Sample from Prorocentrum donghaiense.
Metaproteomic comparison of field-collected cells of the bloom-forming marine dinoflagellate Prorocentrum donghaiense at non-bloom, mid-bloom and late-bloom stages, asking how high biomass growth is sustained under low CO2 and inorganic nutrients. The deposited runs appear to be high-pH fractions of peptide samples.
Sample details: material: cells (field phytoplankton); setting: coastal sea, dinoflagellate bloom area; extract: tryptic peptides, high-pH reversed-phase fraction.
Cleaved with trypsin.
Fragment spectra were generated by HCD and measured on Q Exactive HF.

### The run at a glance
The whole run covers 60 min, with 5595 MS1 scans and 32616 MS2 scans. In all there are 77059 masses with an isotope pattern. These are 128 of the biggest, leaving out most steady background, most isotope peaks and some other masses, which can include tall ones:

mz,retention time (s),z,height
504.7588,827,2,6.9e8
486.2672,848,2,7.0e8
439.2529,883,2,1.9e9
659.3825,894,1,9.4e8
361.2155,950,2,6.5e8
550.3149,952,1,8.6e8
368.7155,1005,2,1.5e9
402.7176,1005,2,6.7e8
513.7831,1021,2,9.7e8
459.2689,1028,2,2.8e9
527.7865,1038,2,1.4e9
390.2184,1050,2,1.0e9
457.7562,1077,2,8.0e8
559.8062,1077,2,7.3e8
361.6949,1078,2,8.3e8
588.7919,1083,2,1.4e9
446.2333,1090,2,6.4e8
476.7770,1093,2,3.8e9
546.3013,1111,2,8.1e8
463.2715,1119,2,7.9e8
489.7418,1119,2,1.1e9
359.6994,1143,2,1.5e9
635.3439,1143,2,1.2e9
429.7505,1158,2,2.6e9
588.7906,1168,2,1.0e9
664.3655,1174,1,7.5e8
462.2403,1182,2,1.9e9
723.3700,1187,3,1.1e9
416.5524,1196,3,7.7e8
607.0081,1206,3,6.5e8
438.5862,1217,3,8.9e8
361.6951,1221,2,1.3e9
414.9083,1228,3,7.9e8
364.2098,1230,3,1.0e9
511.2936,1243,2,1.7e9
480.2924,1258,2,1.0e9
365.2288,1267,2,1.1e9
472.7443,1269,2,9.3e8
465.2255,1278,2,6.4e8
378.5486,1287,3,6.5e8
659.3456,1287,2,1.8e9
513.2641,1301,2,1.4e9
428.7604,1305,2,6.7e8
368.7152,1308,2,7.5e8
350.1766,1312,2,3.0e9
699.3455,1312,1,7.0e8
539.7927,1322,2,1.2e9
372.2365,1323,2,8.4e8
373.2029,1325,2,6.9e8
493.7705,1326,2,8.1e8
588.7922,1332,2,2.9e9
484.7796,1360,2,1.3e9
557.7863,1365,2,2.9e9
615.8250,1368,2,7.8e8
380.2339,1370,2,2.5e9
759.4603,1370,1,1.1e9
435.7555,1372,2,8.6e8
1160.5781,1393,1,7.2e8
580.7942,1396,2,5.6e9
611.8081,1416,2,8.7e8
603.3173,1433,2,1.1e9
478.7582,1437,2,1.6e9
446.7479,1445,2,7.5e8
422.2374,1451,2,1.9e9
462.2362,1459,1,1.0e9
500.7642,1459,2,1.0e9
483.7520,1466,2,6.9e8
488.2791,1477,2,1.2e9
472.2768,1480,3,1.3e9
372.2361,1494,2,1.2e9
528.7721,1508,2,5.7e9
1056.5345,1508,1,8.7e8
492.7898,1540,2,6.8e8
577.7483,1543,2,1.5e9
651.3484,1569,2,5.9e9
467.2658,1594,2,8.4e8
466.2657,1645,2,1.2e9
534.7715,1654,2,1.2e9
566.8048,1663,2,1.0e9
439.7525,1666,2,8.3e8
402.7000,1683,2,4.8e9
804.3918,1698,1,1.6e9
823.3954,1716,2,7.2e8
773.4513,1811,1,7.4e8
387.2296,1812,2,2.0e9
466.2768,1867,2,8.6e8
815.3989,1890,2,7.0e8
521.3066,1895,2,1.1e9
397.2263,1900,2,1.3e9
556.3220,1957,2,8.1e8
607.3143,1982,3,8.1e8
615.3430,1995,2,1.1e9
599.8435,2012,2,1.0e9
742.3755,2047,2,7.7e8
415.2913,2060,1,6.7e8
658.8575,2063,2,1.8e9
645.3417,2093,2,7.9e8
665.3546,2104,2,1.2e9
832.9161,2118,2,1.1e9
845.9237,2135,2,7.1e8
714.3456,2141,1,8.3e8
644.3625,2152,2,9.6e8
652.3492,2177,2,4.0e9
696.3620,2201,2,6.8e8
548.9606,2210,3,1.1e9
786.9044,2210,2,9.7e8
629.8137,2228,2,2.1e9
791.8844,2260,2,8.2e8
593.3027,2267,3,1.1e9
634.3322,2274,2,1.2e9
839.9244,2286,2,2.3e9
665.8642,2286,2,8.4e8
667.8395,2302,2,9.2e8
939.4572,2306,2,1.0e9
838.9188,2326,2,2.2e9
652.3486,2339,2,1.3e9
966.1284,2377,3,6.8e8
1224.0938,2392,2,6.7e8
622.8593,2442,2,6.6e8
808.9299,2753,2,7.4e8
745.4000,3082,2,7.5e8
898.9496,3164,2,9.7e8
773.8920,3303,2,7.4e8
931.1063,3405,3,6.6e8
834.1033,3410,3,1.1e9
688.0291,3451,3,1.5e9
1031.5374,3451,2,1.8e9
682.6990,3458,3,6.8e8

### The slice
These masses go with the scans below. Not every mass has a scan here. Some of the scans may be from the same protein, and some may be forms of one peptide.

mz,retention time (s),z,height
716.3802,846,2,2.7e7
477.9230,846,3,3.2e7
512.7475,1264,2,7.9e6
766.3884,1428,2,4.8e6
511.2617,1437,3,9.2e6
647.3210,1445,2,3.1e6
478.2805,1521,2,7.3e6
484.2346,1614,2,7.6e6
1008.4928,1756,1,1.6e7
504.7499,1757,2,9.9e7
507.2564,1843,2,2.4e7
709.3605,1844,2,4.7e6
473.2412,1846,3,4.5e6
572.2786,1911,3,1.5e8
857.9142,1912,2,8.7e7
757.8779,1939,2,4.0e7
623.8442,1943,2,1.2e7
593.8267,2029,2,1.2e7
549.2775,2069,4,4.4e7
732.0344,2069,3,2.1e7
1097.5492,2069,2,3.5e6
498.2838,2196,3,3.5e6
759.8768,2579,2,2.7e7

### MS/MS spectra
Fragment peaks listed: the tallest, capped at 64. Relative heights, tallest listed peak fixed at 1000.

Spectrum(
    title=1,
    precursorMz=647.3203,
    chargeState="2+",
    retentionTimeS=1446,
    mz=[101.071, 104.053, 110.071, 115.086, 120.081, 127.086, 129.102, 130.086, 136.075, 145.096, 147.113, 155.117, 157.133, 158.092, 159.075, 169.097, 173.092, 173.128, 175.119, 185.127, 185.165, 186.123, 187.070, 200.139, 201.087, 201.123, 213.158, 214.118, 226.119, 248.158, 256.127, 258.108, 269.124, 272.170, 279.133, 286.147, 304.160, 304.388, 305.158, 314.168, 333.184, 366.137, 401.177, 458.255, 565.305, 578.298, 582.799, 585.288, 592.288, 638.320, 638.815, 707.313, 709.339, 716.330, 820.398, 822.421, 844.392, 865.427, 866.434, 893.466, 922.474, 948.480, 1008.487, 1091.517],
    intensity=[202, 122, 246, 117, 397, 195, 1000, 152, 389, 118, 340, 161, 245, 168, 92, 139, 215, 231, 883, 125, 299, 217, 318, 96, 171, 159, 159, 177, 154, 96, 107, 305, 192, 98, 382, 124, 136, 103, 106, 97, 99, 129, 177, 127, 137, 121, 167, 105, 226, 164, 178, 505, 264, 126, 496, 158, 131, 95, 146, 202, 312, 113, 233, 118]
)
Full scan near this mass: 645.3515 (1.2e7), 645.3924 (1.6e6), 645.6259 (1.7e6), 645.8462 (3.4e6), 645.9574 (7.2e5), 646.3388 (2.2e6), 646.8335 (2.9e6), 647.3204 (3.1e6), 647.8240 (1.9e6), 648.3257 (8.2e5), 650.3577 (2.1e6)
Best candidate: ERDAIMQQFR, 99%
Ions assigned:
mz,ion
175.119,y1
578.298,y4
709.339,y5
822.421,y6
893.466,y7
1008.487,y8
582.799,y9²⁺
286.147,b2
401.177,b3
585.288,b5
716.330,b6
844.392,b7
158.092,y1-NH3
305.158,y2-NH3
269.124,b2-NH3
638.320,parent-H2O²⁺
638.815,parent-NH3²⁺
101.071,Q immonium
104.053,M immonium
120.081,F immonium

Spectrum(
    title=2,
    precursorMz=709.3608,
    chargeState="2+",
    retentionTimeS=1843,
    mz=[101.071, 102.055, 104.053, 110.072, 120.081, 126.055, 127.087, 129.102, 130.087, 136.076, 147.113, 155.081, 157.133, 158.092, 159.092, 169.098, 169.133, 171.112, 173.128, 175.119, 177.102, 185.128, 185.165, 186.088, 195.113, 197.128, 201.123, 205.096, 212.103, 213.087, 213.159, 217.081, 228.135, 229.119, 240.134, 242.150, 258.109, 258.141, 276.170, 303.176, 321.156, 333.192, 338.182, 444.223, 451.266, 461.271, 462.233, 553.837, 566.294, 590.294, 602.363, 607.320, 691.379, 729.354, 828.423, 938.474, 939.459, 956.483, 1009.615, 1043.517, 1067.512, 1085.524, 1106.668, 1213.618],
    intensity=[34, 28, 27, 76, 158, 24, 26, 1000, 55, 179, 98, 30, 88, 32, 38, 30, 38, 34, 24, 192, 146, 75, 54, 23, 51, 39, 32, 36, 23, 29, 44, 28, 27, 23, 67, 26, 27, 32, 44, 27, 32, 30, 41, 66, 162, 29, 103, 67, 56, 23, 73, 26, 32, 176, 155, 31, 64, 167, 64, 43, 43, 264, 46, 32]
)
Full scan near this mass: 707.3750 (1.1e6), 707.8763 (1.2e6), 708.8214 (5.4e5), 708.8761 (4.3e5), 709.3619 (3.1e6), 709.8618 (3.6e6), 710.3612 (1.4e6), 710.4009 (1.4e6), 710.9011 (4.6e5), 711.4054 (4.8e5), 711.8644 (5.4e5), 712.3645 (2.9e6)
Best candidate: GFKEQVYDIYR, 99%
Ions assigned:
mz,ion
175.119,y1
338.182,y2
451.266,y3
566.294,y4
729.354,y5
828.423,y6
956.483,y7
1085.524,y8
1213.618,y9
205.096,b2
333.192,b3
462.233,b4
590.294,b5
158.092,y1-NH3
321.156,y2-NH3
938.474,y7-H2O
939.459,y7-NH3
1067.512,y8-H2O
444.223,b4-H2O
177.102,a2
201.123,DI-CO internal
228.135,QV internal
229.119,DI internal
258.109,EQ internal
276.170,FK internal
101.071,Q immonium
102.055,E immonium
120.081,F immonium
136.076,Y immonium

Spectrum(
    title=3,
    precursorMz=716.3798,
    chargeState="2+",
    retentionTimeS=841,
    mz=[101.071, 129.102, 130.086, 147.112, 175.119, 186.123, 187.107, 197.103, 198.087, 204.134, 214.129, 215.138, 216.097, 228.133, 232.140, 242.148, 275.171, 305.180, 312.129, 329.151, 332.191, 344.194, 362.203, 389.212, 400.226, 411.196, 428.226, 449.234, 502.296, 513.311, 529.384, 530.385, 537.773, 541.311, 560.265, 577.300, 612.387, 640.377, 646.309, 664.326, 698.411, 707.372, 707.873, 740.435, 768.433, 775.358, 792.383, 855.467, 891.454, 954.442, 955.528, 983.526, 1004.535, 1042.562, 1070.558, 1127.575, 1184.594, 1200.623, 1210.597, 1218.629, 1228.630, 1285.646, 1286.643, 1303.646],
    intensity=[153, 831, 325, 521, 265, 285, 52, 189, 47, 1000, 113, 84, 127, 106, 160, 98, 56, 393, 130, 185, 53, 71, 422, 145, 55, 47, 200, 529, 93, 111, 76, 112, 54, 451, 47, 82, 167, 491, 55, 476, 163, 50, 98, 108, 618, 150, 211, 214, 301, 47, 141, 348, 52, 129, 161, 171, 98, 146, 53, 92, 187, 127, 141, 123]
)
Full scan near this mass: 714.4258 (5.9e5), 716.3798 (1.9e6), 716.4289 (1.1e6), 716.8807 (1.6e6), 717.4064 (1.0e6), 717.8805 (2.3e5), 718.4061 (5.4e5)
Best candidate: GRDVIVQSQSGTGK, 99%
Ions assigned:
mz,ion
147.112,y1
204.134,y2
305.180,y3
362.203,y4
449.234,y5
577.300,y6
664.326,y7
792.383,y8
891.454,y9
1004.535,y10
1218.629,y12
214.129,b2
329.151,b3
428.226,b4
541.311,b5
640.377,b6
768.433,b7
855.467,b8
983.526,b9
1070.558,b10
1127.575,b11
1228.630,b12
1285.646,b13
129.102,y1-H2O
130.086,y1-NH3
186.123,y2-H2O
187.107,y2-NH3
344.194,y4-H2O
560.265,y6-NH3
646.309,y7-H2O
775.358,y8-NH3
1200.623,y12-H2O
197.103,b2-NH3
312.129,b3-NH3
411.196,b4-NH3
513.311,a5
740.435,a7
955.528,a9
1042.562,a10
707.372,parent-H2O²⁺
707.873,parent-NH3²⁺
198.087,QS-H2O internal
216.097,QS internal
228.133,VQ internal
101.071,Q immonium
1286.643,b13 13C

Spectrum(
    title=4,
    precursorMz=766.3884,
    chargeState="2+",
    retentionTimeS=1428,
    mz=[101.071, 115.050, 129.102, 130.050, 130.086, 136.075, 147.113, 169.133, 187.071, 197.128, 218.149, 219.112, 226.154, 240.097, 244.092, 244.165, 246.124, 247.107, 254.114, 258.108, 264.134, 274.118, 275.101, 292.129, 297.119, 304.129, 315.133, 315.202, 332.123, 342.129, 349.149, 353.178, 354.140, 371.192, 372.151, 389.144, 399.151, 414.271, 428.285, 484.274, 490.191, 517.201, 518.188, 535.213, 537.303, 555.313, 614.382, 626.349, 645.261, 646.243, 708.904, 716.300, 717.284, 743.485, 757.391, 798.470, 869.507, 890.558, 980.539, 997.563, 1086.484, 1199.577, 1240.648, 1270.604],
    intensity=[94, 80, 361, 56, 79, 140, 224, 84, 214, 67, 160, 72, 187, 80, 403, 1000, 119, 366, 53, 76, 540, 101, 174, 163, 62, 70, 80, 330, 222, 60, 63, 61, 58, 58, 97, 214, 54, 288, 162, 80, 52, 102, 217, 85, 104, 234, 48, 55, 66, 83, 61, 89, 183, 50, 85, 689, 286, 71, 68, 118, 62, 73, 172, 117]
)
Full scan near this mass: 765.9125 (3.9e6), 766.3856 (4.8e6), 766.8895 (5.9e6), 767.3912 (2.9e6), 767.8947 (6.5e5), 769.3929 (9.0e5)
Best candidate: QYGGEQAPSSVLAPK, 99%
Ions assigned:
mz,ion
147.113,y1
244.165,y2
315.202,y3
428.285,y4
614.382,y6
798.470,y8
869.507,y9
997.563,y10
1240.648,y13
292.129,b2
349.149,b3
535.213,b5
129.102,y1-H2O
130.086,y1-NH3
226.154,y2-H2O
980.539,y10-NH3
274.118,b2-H2O
275.101,b2-NH3
332.123,b3-NH3
389.144,b4-NH3
517.201,b5-H2O
518.188,b5-NH3
645.261,b6-H2O
646.243,b6-NH3
716.300,b7-H2O
717.284,b7-NH3
1086.484,b11-H2O
1270.604,b13-H2O
101.071,a1
264.134,a2
757.391,parent-H2O²⁺
115.050,GG internal
187.071,GE internal
240.097,EQ-H2O internal
244.092,GGE internal
258.108,EQ internal
371.192,PSSV internal
372.151,GGEQ internal
484.274,PSSVL internal
555.313,PSSVLA internal
136.075,Y immonium

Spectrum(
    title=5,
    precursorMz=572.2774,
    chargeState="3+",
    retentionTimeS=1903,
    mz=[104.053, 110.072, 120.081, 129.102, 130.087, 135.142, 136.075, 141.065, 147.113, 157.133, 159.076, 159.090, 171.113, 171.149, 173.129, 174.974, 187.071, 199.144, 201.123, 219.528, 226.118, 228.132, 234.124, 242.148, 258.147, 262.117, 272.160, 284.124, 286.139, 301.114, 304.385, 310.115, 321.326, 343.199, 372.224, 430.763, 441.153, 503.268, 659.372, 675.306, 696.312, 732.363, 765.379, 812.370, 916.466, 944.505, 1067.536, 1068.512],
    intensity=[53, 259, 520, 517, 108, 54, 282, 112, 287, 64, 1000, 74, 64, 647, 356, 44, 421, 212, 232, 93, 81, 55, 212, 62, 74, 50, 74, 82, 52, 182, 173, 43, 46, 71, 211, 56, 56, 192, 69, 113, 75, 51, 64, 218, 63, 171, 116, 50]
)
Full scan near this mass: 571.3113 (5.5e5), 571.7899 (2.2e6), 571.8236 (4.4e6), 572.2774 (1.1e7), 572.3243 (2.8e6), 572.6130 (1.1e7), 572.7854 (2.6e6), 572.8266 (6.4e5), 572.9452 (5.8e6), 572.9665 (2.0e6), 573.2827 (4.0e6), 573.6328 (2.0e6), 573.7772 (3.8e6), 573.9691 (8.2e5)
Best candidate: DANFTVAAIHGDMPQK, 99%
Ions assigned:
mz,ion
147.113,y1
372.224,y3
503.268,y4
675.306,y6
812.370,y7
1067.536,y10
187.071,b2
301.114,b3
129.102,y1-H2O
130.087,y1-NH3
258.147,y2-NH3
159.076,a2
171.113,VA internal
173.129,TV-CO internal
201.123,TV internal
226.118,PQ internal
234.124,NF-CO internal
242.148,VAA internal
262.117,NF internal
272.160,TVA internal
310.115,HGD internal
343.199,TVAA internal
441.153,HGDM internal
104.053,M immonium
110.072,H immonium
120.081,F immonium

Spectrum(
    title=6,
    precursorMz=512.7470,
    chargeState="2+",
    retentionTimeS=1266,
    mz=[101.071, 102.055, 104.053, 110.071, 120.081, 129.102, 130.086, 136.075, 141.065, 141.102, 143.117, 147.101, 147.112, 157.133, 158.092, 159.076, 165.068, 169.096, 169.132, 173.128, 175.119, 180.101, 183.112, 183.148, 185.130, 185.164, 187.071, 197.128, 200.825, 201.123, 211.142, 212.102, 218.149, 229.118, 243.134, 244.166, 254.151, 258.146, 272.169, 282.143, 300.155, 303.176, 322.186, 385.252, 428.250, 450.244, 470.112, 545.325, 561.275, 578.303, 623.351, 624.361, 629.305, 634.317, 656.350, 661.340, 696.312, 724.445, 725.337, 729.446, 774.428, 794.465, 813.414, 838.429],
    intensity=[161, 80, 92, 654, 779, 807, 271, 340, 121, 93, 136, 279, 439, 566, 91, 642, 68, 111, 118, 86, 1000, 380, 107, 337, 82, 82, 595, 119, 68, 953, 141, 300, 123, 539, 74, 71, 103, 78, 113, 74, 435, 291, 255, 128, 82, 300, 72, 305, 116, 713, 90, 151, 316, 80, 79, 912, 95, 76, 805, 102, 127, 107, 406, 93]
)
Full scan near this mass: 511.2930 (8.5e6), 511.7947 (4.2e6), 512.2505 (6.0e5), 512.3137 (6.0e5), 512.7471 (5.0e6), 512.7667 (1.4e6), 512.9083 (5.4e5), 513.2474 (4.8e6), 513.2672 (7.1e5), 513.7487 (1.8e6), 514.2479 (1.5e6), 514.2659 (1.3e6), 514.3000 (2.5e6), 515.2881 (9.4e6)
Best candidate: DAIM[Oxidation]QQFR, 99%
Ions assigned:
mz,ion
175.119,y1
322.186,y2
450.244,y3
578.303,y4
725.337,y5
838.429,y6
187.071,b2
300.155,b3
158.092,y1-NH3
561.275,y4-NH3
661.340,y5-CH4SO
774.428,y6-CH4SO
282.143,b3-H2O
159.076,a2
101.071,Q immonium
104.053,M immonium
120.081,F immonium

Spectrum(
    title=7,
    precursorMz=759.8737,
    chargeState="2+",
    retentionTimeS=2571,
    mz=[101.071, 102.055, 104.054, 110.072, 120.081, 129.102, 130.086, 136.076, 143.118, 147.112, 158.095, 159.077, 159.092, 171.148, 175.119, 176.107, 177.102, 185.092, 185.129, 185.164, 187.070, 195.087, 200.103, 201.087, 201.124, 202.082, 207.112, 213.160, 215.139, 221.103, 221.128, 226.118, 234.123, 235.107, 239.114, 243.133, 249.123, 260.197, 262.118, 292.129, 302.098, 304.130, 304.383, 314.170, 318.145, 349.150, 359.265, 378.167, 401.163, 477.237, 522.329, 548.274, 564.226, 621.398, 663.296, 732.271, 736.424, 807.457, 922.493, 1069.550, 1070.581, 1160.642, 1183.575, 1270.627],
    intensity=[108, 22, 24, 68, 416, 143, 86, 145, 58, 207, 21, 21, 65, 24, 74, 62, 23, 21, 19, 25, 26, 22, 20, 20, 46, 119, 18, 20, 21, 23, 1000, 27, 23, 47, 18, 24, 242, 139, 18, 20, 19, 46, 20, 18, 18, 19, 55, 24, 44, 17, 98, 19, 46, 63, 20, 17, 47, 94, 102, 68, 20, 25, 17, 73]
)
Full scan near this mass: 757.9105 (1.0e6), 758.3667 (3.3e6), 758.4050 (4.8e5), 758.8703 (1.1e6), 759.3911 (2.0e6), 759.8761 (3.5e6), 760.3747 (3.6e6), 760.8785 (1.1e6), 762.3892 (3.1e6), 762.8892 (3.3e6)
Best candidate: TFSNFDADVYVLK, 99%
Ions assigned:
mz,ion
147.112,y1
260.197,y2
359.265,y3
522.329,y4
621.398,y5
736.424,y6
807.457,y7
922.493,y8
1069.550,y9
1270.627,y11
249.123,b2
129.102,y1-H2O
130.086,y1-NH3
318.145,b3-H2O
221.128,a2
159.077,DA-CO internal
185.164,VL-CO internal
187.070,DA internal
202.082,SN internal
207.112,FS-CO internal
213.160,VL internal
234.123,NF-CO internal
235.107,FS internal
262.118,NF internal
302.098,DAD internal
349.150,FSN internal
378.167,DVY internal
477.237,DVYV internal
120.081,F immonium
136.076,Y immonium

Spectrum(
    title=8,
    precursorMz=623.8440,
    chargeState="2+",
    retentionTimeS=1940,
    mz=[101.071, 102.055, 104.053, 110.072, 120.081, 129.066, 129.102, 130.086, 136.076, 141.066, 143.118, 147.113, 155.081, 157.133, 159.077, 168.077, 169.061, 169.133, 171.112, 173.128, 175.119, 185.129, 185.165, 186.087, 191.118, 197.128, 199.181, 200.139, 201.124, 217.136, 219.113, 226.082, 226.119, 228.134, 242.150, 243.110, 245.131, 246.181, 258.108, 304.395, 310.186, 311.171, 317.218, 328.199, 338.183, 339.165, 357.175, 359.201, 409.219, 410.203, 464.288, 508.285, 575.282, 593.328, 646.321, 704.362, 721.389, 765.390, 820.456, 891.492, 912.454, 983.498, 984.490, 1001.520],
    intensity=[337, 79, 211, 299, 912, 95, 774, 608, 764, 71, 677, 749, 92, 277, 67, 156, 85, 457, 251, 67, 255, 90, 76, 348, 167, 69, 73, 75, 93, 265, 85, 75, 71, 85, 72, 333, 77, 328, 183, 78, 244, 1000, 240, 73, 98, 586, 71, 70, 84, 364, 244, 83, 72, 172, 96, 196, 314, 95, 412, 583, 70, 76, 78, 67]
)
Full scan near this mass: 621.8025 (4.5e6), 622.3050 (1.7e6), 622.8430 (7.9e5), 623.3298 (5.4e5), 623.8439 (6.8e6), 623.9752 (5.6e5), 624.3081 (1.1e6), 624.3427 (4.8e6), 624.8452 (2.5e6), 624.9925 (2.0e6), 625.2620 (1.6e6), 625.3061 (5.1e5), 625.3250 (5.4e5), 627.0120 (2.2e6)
Best candidate: QAGVAVQEFAVK, 85%; or QGAVAVQEFAVK, 10%
The order of two neighbouring residues is in doubt.
Ions assigned for the first candidate:
mz,ion
147.113,y1
246.181,y2
317.218,y3
464.288,y4
593.328,y5
721.389,y6
820.456,y7
891.492,y8
129.102,y1-H2O
130.086,y1-NH3
704.362,y6-NH3
338.183,b4-H2O
339.165,b4-NH3
409.219,b5-H2O
410.203,b5-NH3
508.285,b6-H2O
765.390,b8-H2O
912.454,b9-H2O
983.498,b10-H2O
101.071,a1
129.066,AG internal
143.118,VA-CO internal
171.112,VA internal
191.118,FA-CO internal
200.139,VQ-CO internal
219.113,FA internal
228.134,VQ internal
258.108,QE internal
357.175,VQE internal
102.055,E immonium
120.081,F immonium

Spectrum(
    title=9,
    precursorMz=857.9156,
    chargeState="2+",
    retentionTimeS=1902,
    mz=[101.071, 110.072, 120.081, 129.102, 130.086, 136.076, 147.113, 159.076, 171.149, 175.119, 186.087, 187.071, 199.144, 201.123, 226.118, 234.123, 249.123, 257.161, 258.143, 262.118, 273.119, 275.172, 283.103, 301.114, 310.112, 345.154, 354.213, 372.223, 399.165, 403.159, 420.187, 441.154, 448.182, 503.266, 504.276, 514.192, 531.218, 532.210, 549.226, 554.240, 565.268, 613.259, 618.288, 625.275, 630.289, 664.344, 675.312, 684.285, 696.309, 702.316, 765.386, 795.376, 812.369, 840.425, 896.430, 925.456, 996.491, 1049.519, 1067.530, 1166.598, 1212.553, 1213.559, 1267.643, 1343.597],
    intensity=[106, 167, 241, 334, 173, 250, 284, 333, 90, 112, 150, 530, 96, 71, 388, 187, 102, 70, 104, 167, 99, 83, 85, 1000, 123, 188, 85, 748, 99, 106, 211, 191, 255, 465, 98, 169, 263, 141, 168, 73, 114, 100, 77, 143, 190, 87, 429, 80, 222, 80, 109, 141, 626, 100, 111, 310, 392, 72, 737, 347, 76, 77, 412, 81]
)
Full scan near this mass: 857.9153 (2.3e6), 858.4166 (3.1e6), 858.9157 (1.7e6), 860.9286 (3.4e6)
Same neutral mass as scan 5, in a different charge state and at about the same time. Shared peaks include scan 5's b2, b3, y1, y3, y4, y6, y7 and y10.
Best candidate: DANFTVAAIHGDMPQK, 99%
Ions assigned:
mz,ion
147.113,y1
275.172,y2
372.223,y3
503.266,y4
618.288,y5
675.312,y6
812.369,y7
925.456,y8
996.491,y9
1067.530,y10
1166.598,y11
1267.643,y12
187.071,b2
301.114,b3
448.182,b4
549.226,b5
1212.553,b12
1343.597,b13
129.102,y1-H2O
130.086,y1-NH3
257.161,y2-H2O
258.143,y2-NH3
354.213,y3-H2O
1049.519,y10-H2O
283.103,b3-H2O
531.218,b5-H2O
630.289,b6-H2O
159.076,a2
273.119,a3
420.187,a4
186.087,AN internal
201.123,TV internal
226.118,PQ internal
234.123,NF-CO internal
249.123,FT internal
262.118,NF internal
310.112,HGD internal
441.154,HGDM internal
101.071,Q immonium
110.072,H immonium
120.081,F immonium
1213.559,b12 13C

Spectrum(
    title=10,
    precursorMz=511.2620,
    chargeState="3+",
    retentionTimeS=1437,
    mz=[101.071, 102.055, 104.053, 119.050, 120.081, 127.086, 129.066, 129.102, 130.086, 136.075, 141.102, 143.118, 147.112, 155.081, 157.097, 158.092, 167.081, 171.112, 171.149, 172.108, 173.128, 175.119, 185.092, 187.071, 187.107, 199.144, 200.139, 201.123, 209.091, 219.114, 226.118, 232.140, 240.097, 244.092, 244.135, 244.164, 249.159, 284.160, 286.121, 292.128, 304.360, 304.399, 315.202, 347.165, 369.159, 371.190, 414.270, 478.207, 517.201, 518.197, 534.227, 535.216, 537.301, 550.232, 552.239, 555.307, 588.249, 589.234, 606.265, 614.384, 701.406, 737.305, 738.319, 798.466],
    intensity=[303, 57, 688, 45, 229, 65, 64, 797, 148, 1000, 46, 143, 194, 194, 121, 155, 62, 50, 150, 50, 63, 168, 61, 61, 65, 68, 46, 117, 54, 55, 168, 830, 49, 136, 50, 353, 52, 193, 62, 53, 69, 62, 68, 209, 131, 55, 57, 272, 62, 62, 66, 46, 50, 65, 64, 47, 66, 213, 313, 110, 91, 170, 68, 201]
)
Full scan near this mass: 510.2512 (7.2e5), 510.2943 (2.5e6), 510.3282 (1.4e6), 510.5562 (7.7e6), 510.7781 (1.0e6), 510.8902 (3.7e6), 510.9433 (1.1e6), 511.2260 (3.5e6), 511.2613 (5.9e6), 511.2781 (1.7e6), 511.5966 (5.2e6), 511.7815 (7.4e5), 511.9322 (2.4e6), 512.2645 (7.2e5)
Same neutral mass as scan 4, at another charge and at about the same time. Shared peaks include scan 4's b2, b5, y1, y2, y3, y6 and y8.
Best candidate: QYGGEQAPSSVLAPK, 98%
Ions assigned:
mz,ion
147.112,y1
244.164,y2
315.202,y3
614.384,y6
798.466,y8
292.128,b2
535.216,b5
129.102,y1-H2O
130.086,y1-NH3
517.201,b5-H2O
101.071,a1
244.092,GGE internal
371.190,PSSV internal
102.055,E immonium
136.075,Y immonium

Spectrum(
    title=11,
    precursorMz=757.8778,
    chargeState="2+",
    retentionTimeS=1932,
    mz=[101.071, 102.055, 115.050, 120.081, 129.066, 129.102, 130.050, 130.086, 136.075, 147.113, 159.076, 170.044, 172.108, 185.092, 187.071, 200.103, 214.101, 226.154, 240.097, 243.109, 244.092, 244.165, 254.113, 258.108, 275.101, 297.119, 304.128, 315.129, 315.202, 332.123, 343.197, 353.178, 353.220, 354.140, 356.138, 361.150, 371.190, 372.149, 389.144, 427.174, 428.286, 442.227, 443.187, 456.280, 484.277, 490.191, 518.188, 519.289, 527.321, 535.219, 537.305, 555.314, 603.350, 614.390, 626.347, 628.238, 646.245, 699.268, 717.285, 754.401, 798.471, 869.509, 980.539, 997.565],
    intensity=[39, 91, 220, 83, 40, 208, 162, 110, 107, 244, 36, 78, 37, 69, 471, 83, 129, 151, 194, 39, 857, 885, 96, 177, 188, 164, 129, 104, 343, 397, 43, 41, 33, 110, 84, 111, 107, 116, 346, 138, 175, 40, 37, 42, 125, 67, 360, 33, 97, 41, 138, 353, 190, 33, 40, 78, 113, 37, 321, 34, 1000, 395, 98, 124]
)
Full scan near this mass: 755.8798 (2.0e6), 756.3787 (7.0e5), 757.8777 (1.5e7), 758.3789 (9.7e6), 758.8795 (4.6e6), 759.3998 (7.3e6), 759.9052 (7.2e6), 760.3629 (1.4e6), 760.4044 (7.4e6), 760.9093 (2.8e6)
Relative to scan 4, the neutral mass is about 17.02 Da lighter. Recurring here: scan 4's y1, y2, y3, y4, y6, y8, y9 and y10. Moved by the same mass: scan 4's b2 to 275.101, b3 to 332.123, b5 to 518.188.
Best candidate: [Gln->pyro-Glu]-QYGGEQAPSSVLAPK, 99%
Ions assigned:
mz,ion
147.113,y1
244.165,y2
315.202,y3
428.286,y4
614.390,y6
798.471,y8
869.509,y9
997.565,y10
275.101,b2
332.123,b3
389.144,b4
518.188,b5
646.245,b6
717.285,b7
129.102,y1-H2O
130.086,y1-NH3
226.154,y2-H2O
980.539,y10-NH3
628.238,b6-H2O
699.268,b7-H2O
304.128,a3
361.150,a4
490.191,a5
115.050,GG internal
159.076,GE-CO internal
172.108,QA-CO internal
185.092,PS internal
187.071,GE internal
200.103,QA internal
240.097,EQ-H2O internal
244.092,GGE internal
258.108,EQ internal
297.119,GEQ-H2O internal
315.129,GEQ internal
371.190,PSSV internal
372.149,GGEQ internal
484.277,PSSVL internal
555.314,PSSVLA internal
101.071,Q immonium
102.055,E immonium
136.075,Y immonium

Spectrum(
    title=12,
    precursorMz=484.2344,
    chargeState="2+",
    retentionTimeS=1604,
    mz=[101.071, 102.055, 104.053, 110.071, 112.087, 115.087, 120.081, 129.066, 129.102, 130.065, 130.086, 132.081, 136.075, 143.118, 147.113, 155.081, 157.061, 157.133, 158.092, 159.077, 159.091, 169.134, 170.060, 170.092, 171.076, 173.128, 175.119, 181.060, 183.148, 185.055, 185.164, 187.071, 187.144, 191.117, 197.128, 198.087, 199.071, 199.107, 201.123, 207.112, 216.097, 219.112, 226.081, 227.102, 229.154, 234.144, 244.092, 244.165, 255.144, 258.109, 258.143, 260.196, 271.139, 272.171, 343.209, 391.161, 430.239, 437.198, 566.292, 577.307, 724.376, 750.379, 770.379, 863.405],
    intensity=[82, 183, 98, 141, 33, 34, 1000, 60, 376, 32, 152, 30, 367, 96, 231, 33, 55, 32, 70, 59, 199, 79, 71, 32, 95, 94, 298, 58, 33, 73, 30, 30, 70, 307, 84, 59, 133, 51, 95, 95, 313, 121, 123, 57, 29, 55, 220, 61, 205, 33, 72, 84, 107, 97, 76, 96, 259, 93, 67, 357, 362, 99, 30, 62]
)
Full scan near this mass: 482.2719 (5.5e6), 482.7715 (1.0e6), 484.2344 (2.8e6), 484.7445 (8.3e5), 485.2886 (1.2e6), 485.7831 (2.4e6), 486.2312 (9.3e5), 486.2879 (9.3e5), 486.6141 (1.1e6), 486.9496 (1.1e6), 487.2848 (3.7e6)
Best candidate: NEFFSAPR, 99%
Ions assigned:
mz,ion
175.119,y1
272.171,y2
343.209,y3
430.239,y4
577.307,y5
724.376,y6
244.092,b2
391.161,b3
158.092,y1-NH3
255.144,y2-NH3
207.112,y4-NH3²⁺
226.081,b2-H2O
216.097,a2
159.077,SA internal
102.055,E immonium
112.087,R-NH3 immonium
120.081,F immonium

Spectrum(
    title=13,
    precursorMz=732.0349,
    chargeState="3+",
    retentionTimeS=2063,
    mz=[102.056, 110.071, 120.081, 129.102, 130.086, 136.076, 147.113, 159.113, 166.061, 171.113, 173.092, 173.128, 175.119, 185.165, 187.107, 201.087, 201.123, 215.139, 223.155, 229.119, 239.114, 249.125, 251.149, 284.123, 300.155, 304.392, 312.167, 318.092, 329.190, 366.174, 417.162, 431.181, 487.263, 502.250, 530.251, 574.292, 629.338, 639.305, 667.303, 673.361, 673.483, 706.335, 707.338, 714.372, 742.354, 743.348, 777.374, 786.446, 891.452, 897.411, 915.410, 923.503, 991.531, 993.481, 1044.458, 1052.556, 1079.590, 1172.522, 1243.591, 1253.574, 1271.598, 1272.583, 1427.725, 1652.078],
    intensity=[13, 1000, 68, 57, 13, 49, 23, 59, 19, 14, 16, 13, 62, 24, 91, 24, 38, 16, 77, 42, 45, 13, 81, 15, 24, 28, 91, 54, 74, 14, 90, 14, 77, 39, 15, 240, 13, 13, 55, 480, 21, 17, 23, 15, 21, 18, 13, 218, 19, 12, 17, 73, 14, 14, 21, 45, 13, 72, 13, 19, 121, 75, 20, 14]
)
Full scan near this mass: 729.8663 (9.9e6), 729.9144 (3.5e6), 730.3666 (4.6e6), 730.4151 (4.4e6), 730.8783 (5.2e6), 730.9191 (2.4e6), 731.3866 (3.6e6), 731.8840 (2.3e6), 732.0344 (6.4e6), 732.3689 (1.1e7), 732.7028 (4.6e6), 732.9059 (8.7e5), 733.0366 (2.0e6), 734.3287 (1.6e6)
Best candidate: VSDDIHTFEAGVHIVSGTPGR, 99%
Ions assigned:
mz,ion
175.119,y1
329.190,y3
487.263,y5
574.292,y6
673.361,y7
786.446,y8
923.503,y9
1079.590,y11
187.107,b2
417.162,b4
530.251,b5
667.303,b6
915.410,b8
1044.458,b9
1172.522,b11
1271.598,b12
312.167,y3-NH3
284.123,b3-H2O
897.411,b8-H2O
1253.574,b12-H2O
159.113,a2
502.250,a5
639.305,a6
1243.591,a12
173.092,EA-CO internal
201.087,EA internal
201.123,DI-CO internal
223.155,IH-CO internal
229.119,DI internal
239.114,HT internal
249.125,TF internal
251.149,IH internal
318.092,SDD internal
366.174,DIH internal
102.056,E immonium
110.071,H immonium
120.081,F immonium

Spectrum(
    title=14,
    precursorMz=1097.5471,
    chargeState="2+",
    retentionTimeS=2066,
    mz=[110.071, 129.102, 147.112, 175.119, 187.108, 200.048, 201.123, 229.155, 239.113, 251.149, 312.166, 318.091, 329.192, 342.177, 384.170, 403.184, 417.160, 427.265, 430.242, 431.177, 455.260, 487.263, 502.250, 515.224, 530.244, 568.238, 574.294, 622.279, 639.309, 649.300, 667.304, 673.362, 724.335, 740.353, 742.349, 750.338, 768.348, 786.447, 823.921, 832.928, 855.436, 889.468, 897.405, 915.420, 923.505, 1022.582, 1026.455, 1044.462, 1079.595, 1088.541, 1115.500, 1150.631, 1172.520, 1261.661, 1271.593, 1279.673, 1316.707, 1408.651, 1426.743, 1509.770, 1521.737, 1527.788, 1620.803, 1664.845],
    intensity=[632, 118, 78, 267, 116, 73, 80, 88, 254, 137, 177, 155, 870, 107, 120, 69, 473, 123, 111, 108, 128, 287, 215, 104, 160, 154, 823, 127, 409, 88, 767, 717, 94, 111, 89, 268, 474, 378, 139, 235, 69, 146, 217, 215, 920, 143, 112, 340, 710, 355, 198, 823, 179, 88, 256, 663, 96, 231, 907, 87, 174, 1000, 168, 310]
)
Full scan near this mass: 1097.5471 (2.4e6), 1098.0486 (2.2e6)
The same neutral mass as scan 13, at another charge and at about the same time. Recurring here: scan 13's y1, y3, y5, y6, y7, y8, y9 and y11.
Best candidate: VSDDIHTFEAGVHIVSGTPGR, 99%
Ions assigned:
mz,ion
175.119,y1
329.192,y3
430.242,y4
487.263,y5
574.294,y6
673.362,y7
786.447,y8
923.505,y9
1022.582,y10
1079.595,y11
1150.631,y12
1279.673,y13
1426.743,y14
1527.788,y15
1664.845,y16
832.928,y16²⁺
889.468,y17²⁺
187.108,b2
417.160,b4
530.244,b5
667.304,b6
768.348,b7
915.420,b8
1044.462,b9
1115.500,b10
1172.520,b11
1271.593,b12
1408.651,b13
1521.737,b14
1620.803,b15
312.166,y3-NH3
1261.661,y13-H2O
1509.770,y15-H2O
823.921,y16-H2O²⁺
750.338,b7-H2O
897.405,b8-H2O
1026.455,b9-H2O
502.250,a5
639.309,a6
740.353,a7
1088.541,parent-H2O²⁺
239.113,HT internal
251.149,IH internal
318.091,SDD internal
431.177,SDDI internal
515.224,HTFE internal
110.071,H immonium

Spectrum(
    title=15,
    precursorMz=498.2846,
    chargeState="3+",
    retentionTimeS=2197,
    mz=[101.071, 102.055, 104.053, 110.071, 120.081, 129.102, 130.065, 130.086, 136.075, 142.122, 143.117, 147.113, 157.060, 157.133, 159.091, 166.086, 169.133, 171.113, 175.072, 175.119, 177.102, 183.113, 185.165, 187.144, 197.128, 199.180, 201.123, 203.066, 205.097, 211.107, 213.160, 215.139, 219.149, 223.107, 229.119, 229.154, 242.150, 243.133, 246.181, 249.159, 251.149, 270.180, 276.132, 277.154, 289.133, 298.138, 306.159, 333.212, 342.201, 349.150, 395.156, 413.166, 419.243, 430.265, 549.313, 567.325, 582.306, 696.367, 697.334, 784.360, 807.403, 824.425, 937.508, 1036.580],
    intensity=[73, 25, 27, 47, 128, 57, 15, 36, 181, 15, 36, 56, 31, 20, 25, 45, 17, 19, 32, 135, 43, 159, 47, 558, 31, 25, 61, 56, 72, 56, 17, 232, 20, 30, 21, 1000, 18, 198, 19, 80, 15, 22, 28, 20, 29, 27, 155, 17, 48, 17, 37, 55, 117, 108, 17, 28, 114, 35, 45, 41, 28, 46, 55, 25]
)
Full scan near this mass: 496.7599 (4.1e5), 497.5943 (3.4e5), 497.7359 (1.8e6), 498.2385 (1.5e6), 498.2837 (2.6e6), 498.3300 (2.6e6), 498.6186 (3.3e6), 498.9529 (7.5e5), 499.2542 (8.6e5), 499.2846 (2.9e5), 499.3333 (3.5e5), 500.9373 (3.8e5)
Best candidate: TLLEVLQEHPSVK, 99%
Ions assigned:
mz,ion
147.113,y1
246.181,y2
333.212,y3
430.265,y4
567.325,y5
696.367,y6
824.425,y7
937.508,y8
1036.580,y9
215.139,b2
129.102,y1-H2O
130.086,y1-NH3
229.154,y2-NH3
549.313,y5-H2O
807.403,y7-NH3
197.128,b2-H2O
187.144,a2
185.165,VL-CO internal
201.123,EV-CO internal
211.107,EV-H2O internal
213.160,VL internal
229.119,EV internal
242.150,LQ internal
243.133,LE internal
342.201,LEV internal
101.071,Q immonium
102.055,E immonium
110.071,H immonium

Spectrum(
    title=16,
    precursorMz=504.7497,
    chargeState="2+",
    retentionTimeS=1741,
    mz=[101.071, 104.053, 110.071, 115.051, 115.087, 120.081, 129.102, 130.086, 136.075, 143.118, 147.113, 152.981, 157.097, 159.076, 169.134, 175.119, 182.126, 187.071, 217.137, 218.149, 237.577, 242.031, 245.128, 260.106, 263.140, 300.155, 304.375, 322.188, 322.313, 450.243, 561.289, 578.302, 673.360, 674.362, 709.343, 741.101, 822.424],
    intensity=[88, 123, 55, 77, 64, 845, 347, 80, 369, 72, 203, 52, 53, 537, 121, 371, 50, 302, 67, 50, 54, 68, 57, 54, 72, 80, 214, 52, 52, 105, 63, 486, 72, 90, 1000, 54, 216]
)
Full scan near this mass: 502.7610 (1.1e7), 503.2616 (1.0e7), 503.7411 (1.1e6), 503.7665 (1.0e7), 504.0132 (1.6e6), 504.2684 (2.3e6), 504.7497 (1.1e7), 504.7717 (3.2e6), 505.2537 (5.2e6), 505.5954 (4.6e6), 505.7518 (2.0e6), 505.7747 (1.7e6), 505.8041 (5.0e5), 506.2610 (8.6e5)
Against scan 6, the neutral mass is about 15.99 Da lighter. The peaks in common include scan 6's b2, b3, y1, y2, y3 and y4. Moved by the same mass: that scan's y5 to 709.343, y6 to 822.424.
Best candidate: DAIMQQFR, 99%
Ions assigned:
mz,ion
175.119,y1
322.188,y2
450.243,y3
578.302,y4
709.343,y5
822.424,y6
187.071,b2
300.155,b3
159.076,a2
260.106,MQ internal
101.071,Q immonium
104.053,M immonium
120.081,F immonium

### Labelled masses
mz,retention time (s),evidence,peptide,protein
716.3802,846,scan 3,GRDVIVQSQSGTGK,RNA helicase (A0ABN9U884)
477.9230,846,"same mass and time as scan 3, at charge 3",GRDVIVQSQSGTGK,RNA helicase (A0ABN9U884)
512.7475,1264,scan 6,DAIM[Oxidation]QQFR,RNA helicase (A0ABN9U884)
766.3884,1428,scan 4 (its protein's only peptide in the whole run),QYGGEQAPSSVLAPK,60S ribosomal protein L12 (A0ABN9VVN1) (rests on one peptide)
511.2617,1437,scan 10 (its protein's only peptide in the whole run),QYGGEQAPSSVLAPK,60S ribosomal protein L12 (A0ABN9VVN1) (rests on one peptide)
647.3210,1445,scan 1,ERDAIMQQFR,RNA helicase (A0ABN9U884)
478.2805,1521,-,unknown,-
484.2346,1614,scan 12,NEFFSAPR,aspartyl aminopeptidase (A0ABN9UTY7)
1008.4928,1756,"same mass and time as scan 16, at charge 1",DAIMQQFR,RNA helicase (A0ABN9U884)
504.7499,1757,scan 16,DAIMQQFR,RNA helicase (A0ABN9U884)
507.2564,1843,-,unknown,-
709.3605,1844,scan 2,GFKEQVYDIYR,RNA helicase (A0ABN9U884)
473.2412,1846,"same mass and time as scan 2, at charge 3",GFKEQVYDIYR,RNA helicase (A0ABN9U884)
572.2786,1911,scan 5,DANFTVAAIHGDMPQK,RNA helicase (A0ABN9U884)
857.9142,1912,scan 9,DANFTVAAIHGDMPQK,RNA helicase (A0ABN9U884)
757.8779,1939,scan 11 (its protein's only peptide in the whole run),[Gln->pyro-Glu]-QYGGEQAPSSVLAPK,60S ribosomal protein L12 (A0ABN9VVN1) (rests on one peptide)
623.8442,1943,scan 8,QAGVAVQEFAVK,aspartyl aminopeptidase (A0ABN9UTY7)
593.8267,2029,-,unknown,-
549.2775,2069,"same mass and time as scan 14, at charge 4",VSDDIHTFEAGVHIVSGTPGR,RNA helicase (A0ABN9U884)
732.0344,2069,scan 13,VSDDIHTFEAGVHIVSGTPGR,RNA helicase (A0ABN9U884)
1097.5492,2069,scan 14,VSDDIHTFEAGVHIVSGTPGR,RNA helicase (A0ABN9U884)
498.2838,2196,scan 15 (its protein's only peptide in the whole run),TLLEVLQEHPSVK,NADPH--hemoprotein reductase (A0ABN9VXB3) (rests on one peptide)
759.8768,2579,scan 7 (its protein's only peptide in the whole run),TFSNFDADVYVLK,Elongation factor Tu (A0ABN9QQC6) (rests on one peptide)

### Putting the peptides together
- Scans 1, 2, 3, 5, 6, 9, 13, 14 and 16: 6 peptides of RNA helicase (PCOR1329_LOCUS45219, A0ABN9U884, Prorocentrum cordatum). These scans cover residues 60-73, 131-151, 181-191 and 284-309 of its 319 residues.
- Scans 8 and 12: 2 peptides of aspartyl aminopeptidase (PCOR1329_LOCUS51664, A0ABN9UTY7, Prorocentrum cordatum). These scans cover residues 216-223 and 358-369 of its 436 residues.